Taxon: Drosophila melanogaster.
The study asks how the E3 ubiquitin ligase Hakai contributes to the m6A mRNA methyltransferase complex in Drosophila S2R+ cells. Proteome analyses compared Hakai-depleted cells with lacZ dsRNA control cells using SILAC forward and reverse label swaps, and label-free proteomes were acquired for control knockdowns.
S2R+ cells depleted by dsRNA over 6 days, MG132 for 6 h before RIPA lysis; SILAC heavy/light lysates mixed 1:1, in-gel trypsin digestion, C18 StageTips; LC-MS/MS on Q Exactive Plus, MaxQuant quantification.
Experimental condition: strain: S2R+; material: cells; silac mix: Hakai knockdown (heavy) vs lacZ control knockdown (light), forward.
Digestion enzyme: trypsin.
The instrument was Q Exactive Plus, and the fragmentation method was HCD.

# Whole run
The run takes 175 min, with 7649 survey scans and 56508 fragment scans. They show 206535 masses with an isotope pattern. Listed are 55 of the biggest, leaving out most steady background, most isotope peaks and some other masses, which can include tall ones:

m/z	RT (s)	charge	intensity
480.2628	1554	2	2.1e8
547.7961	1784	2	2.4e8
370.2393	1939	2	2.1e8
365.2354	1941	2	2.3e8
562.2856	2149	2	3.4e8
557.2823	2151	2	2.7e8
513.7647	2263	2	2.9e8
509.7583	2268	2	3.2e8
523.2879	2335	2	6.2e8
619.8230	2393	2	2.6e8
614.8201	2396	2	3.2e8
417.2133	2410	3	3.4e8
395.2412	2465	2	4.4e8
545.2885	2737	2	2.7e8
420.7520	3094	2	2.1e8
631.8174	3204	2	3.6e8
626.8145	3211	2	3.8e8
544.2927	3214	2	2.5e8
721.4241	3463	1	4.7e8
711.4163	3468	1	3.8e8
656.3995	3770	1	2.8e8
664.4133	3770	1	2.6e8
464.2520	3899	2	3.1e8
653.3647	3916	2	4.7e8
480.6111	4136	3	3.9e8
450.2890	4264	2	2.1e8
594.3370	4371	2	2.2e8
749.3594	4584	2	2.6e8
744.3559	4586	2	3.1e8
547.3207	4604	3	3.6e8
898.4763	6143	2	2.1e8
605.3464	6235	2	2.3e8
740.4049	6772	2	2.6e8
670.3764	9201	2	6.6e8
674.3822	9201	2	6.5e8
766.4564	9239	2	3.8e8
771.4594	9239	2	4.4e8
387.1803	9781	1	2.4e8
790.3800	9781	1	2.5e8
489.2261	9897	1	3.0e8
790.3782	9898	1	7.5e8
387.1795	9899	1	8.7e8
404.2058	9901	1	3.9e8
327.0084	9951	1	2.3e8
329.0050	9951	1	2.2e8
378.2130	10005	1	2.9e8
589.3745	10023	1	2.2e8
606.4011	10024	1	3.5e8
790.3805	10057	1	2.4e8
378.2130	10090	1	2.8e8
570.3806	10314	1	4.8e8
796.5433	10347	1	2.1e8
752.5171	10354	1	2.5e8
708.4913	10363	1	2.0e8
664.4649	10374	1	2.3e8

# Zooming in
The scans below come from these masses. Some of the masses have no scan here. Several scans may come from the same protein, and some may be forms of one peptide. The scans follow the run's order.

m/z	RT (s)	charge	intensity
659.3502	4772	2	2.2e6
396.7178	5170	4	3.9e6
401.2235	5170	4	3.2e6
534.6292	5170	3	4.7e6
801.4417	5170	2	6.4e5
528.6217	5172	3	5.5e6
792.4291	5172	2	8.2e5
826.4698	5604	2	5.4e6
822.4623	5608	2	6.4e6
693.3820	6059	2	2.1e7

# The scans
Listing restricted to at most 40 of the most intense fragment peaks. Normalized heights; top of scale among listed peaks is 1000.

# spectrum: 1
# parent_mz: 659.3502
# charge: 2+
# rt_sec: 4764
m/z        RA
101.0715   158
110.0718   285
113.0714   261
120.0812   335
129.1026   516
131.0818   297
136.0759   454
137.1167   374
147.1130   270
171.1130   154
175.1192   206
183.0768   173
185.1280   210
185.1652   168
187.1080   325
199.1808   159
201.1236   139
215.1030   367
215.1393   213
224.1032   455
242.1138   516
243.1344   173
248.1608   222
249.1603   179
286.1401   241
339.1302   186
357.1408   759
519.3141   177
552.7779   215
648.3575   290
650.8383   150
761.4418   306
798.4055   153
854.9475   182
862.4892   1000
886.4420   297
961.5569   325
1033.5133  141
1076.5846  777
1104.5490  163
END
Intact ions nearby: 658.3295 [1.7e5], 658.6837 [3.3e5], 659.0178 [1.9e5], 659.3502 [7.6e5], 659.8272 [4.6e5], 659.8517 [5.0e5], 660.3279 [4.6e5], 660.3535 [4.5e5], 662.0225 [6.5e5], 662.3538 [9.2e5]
Sequence: [+42.0106]-AQDVTLESAITK 65%
Explained peaks: 147.1130 -> y1, 248.1608 -> y2, 519.3141 -> y5, 648.3575 -> y6, 761.4418 -> y7, 862.4892 -> y8, 961.5569 -> y9, 1076.5846 -> y10, 242.1138 -> b2, 357.1408 -> b3, 129.1026 -> y1-H2O, 224.1032 -> b2-H2O, 339.1302 -> b3-H2O, 650.8383 -> prec-NH3++, 185.1280 -> int. AI, 187.1080 -> int. DV-CO, 201.1236 -> int. VT, 215.1030 -> int. DV, 215.1393 -> int. TL, 243.1344 -> int. LE, 101.0715 -> imm(Q)

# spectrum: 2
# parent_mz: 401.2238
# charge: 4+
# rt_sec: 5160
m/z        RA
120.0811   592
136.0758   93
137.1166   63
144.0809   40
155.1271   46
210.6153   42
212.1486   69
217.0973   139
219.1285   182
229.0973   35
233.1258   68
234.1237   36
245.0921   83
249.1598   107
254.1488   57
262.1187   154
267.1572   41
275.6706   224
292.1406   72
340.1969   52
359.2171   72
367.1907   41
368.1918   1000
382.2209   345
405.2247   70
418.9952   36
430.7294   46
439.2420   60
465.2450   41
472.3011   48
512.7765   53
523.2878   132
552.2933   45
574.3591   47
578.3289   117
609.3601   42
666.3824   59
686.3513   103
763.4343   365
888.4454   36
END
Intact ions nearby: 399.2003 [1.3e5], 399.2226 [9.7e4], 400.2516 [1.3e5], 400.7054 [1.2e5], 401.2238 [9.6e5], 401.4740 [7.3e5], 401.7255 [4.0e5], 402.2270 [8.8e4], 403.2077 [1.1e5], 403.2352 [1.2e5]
Sequence: SR[+10.0083]NPLFNPGHIFGK[+8.0142] 99%
Explained peaks: 155.1271 -> y1, 212.1486 -> y2, 359.2171 -> y3, 472.3011 -> y4, 609.3601 -> y5, 666.3824 -> y6, 763.4343 -> y7, 382.2209 -> y7++, 439.2420 -> y8++, 512.7765 -> y9++, 254.1488 -> b2, 368.1918 -> b3, 465.2450 -> b4, 233.1258 -> b4++, 578.3289 -> b5, 137.1166 -> y1-H2O, 430.7294 -> y8-NH3++, 340.1969 -> a3, 234.1237 -> int. FN-CO, 262.1187 -> int. FN, 292.1406 -> int. PGH, 405.2247 -> int. PGHI, 552.2933 -> int. PGHIF, 120.0811 -> imm(F)

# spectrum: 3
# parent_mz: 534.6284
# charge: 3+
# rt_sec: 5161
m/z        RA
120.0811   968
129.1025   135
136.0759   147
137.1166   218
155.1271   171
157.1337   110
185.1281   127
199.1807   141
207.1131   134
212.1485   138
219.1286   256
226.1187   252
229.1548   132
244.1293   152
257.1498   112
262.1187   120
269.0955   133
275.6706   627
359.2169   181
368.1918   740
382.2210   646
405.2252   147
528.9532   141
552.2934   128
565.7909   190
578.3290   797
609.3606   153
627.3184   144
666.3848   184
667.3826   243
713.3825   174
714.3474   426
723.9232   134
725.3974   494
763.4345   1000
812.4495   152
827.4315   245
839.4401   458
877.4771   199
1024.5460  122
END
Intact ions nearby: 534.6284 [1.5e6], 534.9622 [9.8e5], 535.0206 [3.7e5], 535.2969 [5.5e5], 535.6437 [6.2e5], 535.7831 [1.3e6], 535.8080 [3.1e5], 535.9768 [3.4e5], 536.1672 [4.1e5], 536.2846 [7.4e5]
Same neutral mass as scan 2, in a different charge state and at about the same time. Recurring here: that scan's b5, y1, y2, y3, y5, y6, y7 and y7++.
Sequence: SR[+10.0083]NPLFNPGHIFGK[+8.0142] 99%
Explained peaks: 155.1271 -> y1, 212.1485 -> y2, 359.2169 -> y3, 609.3606 -> y5, 666.3848 -> y6, 763.4345 -> y7, 382.2210 -> y7++, 877.4771 -> y8, 1024.5460 -> y9, 368.1918 -> b3, 578.3290 -> b5, 725.3974 -> b6, 839.4401 -> b7, 565.7909 -> b10++, 137.1166 -> y1-H2O, 528.9532 -> prec-NH3+++, 262.1187 -> int. FN, 405.2252 -> int. PGHI, 552.2934 -> int. PGHIF, 120.0811 -> imm(F)

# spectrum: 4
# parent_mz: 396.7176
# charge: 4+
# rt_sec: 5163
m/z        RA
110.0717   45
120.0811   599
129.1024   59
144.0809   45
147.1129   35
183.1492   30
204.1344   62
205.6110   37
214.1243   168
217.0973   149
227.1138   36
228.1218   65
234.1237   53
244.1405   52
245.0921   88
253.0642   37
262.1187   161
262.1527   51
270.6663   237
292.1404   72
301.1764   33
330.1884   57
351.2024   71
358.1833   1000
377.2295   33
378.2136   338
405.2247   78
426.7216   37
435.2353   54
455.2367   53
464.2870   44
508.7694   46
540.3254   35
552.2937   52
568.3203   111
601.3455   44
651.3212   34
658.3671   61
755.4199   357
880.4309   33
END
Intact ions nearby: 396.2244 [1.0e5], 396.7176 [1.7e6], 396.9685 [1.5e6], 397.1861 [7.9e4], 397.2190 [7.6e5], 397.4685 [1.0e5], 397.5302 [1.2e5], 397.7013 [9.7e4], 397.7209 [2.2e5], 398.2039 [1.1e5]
Sequence: SRNPLFNPGHIFGK 99%
Explained peaks: 147.1129 -> y1, 204.1344 -> y2, 351.2024 -> y3, 464.2870 -> y4, 601.3455 -> y5, 301.1764 -> y5++, 658.3671 -> y6, 755.4199 -> y7, 378.2136 -> y7++, 435.2353 -> y8++, 508.7694 -> y9++, 244.1405 -> b2, 358.1833 -> b3, 455.2367 -> b4, 228.1218 -> b4++, 568.3203 -> b5, 129.1024 -> y1-H2O, 426.7216 -> y8-NH3++, 227.1138 -> b2-NH3, 330.1884 -> a3, 540.3254 -> a5, 234.1237 -> int. FN-CO, 262.1187 -> int. FN, 292.1404 -> int. PGH, 405.2247 -> int. PGHI, 552.2937 -> int. PGHIF, 110.0717 -> imm(H), 120.0811 -> imm(F)

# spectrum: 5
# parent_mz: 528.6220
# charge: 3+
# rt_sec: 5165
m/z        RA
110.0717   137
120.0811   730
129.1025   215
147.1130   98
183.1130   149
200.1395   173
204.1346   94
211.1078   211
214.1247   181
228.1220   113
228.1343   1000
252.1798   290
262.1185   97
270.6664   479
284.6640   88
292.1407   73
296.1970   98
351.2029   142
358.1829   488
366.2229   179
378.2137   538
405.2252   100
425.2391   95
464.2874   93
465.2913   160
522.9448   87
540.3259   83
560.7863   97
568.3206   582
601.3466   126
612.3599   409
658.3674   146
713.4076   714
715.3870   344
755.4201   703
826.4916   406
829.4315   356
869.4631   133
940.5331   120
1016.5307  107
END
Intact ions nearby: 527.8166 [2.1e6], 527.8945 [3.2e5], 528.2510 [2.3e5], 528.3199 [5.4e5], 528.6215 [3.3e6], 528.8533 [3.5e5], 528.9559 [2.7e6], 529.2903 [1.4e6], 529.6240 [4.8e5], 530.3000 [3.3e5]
Same neutral mass as scan 4, in a different charge state and at about the same time. Recurring here: that scan's y1, y2, y3, y4, y5, y6, y7 and y7++.
Sequence: SRNPLFNPGHIFGK 99%
Explained peaks: 147.1130 -> y1, 204.1346 -> y2, 351.2029 -> y3, 464.2874 -> y4, 601.3466 -> y5, 658.3674 -> y6, 755.4201 -> y7, 378.2137 -> y7++, 869.4631 -> y8, 1016.5307 -> y9, 358.1829 -> b3, 228.1220 -> b4++, 568.3206 -> b5, 284.6640 -> b5++, 715.3870 -> b6, 829.4315 -> b7, 560.7863 -> b10++, 129.1025 -> y1-H2O, 540.3259 -> a5, 522.9448 -> prec-NH3+++, 262.1185 -> int. FN, 292.1407 -> int. PGH, 405.2252 -> int. PGHI, 110.0717 -> imm(H), 120.0811 -> imm(F)

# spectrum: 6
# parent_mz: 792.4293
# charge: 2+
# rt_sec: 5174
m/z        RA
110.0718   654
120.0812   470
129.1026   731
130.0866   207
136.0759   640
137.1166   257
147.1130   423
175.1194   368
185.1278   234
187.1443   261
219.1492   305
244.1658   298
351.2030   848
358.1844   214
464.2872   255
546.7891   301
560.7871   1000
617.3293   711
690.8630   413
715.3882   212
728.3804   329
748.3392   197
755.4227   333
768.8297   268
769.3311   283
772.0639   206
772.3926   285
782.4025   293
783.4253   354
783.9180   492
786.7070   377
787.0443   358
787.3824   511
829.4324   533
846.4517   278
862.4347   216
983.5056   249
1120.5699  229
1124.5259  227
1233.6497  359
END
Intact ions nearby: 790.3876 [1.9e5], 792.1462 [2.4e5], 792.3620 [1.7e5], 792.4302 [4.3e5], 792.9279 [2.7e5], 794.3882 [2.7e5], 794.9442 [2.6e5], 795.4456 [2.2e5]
The same neutral mass as scan 5, at another charge and at about the same time. Recurring here: scan 5's b3, b6, b7, b10++, y1, y3, y4 and y7.
Sequence: SRNPLFNPGHIFGK 99%
Explained peaks: 147.1130 -> y1, 351.2030 -> y3, 464.2872 -> y4, 755.4227 -> y7, 358.1844 -> b3, 715.3882 -> b6, 829.4324 -> b7, 983.5056 -> b9, 1120.5699 -> b10, 560.7871 -> b10++, 1233.6497 -> b11, 617.3293 -> b11++, 690.8630 -> b12++, 129.1026 -> y1-H2O, 130.0866 -> y1-NH3, 783.4253 -> prec-H2O++, 783.9180 -> prec-NH3++, 110.0718 -> imm(H), 120.0812 -> imm(F)

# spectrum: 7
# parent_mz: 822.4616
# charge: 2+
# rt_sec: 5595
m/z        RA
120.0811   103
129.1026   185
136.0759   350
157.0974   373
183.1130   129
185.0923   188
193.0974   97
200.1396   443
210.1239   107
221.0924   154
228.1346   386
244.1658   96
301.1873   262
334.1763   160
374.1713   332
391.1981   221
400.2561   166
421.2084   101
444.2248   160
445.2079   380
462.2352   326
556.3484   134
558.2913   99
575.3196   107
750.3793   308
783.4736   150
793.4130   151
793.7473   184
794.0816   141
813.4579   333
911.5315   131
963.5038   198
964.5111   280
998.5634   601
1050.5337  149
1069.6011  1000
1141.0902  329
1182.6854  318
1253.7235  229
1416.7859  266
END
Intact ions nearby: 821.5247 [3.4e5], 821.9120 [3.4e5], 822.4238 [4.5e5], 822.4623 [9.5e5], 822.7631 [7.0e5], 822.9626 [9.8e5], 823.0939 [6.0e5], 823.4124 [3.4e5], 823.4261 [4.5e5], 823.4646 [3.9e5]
Sequence: QVYAIASQNLGVVGPK 99%
Explained peaks: 244.1658 -> y2, 301.1873 -> y3, 400.2561 -> y4, 556.3484 -> y6, 783.4736 -> y8, 911.5315 -> y9, 998.5634 -> y10, 1069.6011 -> y11, 1182.6854 -> y12, 1253.7235 -> y13, 1416.7859 -> y14, 228.1346 -> b2, 391.1981 -> b3, 462.2352 -> b4, 575.3196 -> b5, 129.1026 -> y1-H2O, 210.1239 -> b2-H2O, 374.1713 -> b3-NH3, 444.2248 -> b4-H2O, 445.2079 -> b4-NH3, 558.2913 -> b5-NH3, 200.1396 -> a2, 813.4579 -> prec-H2O++, 157.0974 -> int. GV, 334.1763 -> int. VYA, 136.0759 -> imm(Y)

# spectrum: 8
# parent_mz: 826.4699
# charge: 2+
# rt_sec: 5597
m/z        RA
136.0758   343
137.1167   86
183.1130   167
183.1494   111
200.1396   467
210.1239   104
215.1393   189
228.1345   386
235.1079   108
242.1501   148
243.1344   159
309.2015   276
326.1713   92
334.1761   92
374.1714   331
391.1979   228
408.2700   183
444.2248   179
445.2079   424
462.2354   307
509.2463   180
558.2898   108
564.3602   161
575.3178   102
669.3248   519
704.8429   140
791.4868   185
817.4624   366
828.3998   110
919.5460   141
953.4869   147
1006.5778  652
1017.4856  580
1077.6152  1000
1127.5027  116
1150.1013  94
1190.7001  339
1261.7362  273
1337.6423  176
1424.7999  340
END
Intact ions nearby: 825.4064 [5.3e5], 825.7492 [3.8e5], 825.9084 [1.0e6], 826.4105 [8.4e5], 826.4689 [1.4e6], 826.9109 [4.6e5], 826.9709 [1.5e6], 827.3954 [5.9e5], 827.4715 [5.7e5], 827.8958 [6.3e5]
Compared with scan 7, the neutral mass is about 8.02 Da heavier. Recurring here: scan 7's b2, b3, b4 and b5. Shifted by that mass: that scan's y3 to 309.2015, y4 to 408.2700, y6 to 564.3602, y8 to 791.4868, y9 to 919.5460.
Sequence: QVYAIASQNLGVVGPK[+8.0142] 99%
Explained peaks: 309.2015 -> y3, 408.2700 -> y4, 564.3602 -> y6, 791.4868 -> y8, 919.5460 -> y9, 1006.5778 -> y10, 1077.6152 -> y11, 1190.7001 -> y12, 1261.7362 -> y13, 1424.7999 -> y14, 228.1345 -> b2, 391.1979 -> b3, 462.2354 -> b4, 575.3178 -> b5, 137.1167 -> y1-H2O, 210.1239 -> b2-H2O, 374.1714 -> b3-NH3, 444.2248 -> b4-H2O, 445.2079 -> b4-NH3, 558.2898 -> b5-NH3, 200.1396 -> a2, 817.4624 -> prec-H2O++, 235.1079 -> int. YA, 334.1761 -> int. VYA, 136.0758 -> imm(Y)

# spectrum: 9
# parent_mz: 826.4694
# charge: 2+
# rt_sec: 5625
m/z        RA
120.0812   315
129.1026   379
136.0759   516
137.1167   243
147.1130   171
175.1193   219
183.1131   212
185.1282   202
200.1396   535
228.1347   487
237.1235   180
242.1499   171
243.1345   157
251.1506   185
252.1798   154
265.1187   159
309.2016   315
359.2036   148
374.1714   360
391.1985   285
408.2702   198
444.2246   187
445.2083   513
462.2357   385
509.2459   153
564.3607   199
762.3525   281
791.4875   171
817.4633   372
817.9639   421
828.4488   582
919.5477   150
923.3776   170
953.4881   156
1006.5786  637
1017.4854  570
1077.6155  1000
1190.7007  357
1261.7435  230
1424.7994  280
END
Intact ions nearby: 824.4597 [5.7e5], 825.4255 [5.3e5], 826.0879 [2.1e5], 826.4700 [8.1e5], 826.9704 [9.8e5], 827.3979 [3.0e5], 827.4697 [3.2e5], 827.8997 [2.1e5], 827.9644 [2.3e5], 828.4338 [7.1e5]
Same precursor as scan 8 and at about the same time. Recurring here: that scan's y6, y8, y9, y10, y11, y12, y13 and y14.
Sequence: QVYAIASQNLGVVGPK[+8.0142] 99%
Explained peaks: 252.1798 -> y2, 309.2016 -> y3, 408.2702 -> y4, 564.3607 -> y6, 791.4875 -> y8, 919.5477 -> y9, 1006.5786 -> y10, 1077.6155 -> y11, 1190.7007 -> y12, 1261.7435 -> y13, 1424.7994 -> y14, 228.1347 -> b2, 391.1985 -> b3, 462.2357 -> b4, 137.1167 -> y1-H2O, 374.1714 -> b3-NH3, 444.2246 -> b4-H2O, 445.2083 -> b4-NH3, 200.1396 -> a2, 817.4633 -> prec-H2O++, 185.1282 -> int. AI, 136.0759 -> imm(Y), 817.9639 -> prec-H2O++ M+1

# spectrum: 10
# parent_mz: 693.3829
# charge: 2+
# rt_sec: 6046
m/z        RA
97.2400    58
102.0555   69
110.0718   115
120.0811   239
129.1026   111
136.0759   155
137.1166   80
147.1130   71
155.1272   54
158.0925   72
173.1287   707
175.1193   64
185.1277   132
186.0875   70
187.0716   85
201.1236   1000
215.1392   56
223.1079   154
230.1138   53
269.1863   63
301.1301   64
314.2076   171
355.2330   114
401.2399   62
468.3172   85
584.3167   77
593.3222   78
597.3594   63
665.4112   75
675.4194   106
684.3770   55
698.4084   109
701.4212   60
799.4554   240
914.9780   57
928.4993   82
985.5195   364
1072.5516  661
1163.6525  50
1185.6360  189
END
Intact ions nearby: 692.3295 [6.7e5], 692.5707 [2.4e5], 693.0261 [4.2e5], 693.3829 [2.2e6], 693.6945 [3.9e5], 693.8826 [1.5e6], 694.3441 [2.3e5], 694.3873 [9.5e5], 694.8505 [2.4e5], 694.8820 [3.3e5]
Sequence: SLLSGETTELGLR[+10.0083] 99%
Explained peaks: 185.1277 -> y1, 355.2330 -> y3, 468.3172 -> y4, 597.3594 -> y5, 698.4084 -> y6, 799.4554 -> y7, 928.4993 -> y8, 985.5195 -> y9, 1072.5516 -> y10, 1185.6360 -> y11, 593.3222 -> y11++, 201.1236 -> b2, 314.2076 -> b3, 401.2399 -> b4, 584.3167 -> y11-H2O++, 173.1287 -> a2, 684.3770 -> prec-H2O++, 187.0716 -> int. GE, 102.0555 -> imm(E)

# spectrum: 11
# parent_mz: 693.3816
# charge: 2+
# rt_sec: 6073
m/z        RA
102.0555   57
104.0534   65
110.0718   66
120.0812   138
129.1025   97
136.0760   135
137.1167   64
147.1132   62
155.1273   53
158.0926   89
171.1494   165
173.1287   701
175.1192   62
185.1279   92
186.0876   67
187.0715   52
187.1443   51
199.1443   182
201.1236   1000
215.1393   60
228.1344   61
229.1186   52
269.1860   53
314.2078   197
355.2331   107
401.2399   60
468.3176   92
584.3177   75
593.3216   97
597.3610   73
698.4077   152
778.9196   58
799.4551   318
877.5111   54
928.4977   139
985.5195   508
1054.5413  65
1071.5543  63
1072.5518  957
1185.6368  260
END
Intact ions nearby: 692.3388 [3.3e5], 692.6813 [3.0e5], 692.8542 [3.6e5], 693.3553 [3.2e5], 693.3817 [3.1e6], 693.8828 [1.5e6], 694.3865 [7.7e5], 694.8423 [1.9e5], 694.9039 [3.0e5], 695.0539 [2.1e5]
The same precursor as scan 10 and at about the same time. Shared peaks include that scan's y5, y6, y7, y8, y9, y10, y11 and y11++.
Sequence: SLLSGETTELGLR[+10.0083] 99%
Explained peaks: 185.1279 -> y1, 355.2331 -> y3, 468.3176 -> y4, 597.3610 -> y5, 698.4077 -> y6, 799.4551 -> y7, 928.4977 -> y8, 985.5195 -> y9, 1072.5518 -> y10, 1185.6368 -> y11, 593.3216 -> y11++, 201.1236 -> b2, 314.2078 -> b3, 401.2399 -> b4, 1054.5413 -> y10-H2O, 584.3177 -> y11-H2O++, 173.1287 -> a2, 187.0715 -> int. GE, 102.0555 -> imm(E)

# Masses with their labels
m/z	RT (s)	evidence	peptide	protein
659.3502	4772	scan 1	[+42.0106]-AQDVTLESAITK (uncertain)	Egm, if the peptide is right
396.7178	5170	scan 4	SRNPLFNPGHIFGK	Egm
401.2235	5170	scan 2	SR[+10.0083]NPLFNPGHIFGK[+8.0142]	Egm
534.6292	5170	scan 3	SR[+10.0083]NPLFNPGHIFGK[+8.0142]	Egm
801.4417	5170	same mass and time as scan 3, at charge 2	SR[+10.0083]NPLFNPGHIFGK[+8.0142]	Egm
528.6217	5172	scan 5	SRNPLFNPGHIFGK	Egm
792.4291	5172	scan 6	SRNPLFNPGHIFGK	Egm
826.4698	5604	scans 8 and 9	QVYAIASQNLGVVGPK[+8.0142]	Egm
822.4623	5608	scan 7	QVYAIASQNLGVVGPK	Egm
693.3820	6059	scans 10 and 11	SLLSGETTELGLR[+10.0083]	Egm

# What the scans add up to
- Scans 2, 3, 4, 5, 6, 7, 8, 9, 10 and 11: 3 peptides of Complex I assembly factor Egm, mitochondrial (Egm, Q5U117). These scans cover residues 409-437 and 475-488 of its 639 residues. Scan 1 may belong here too.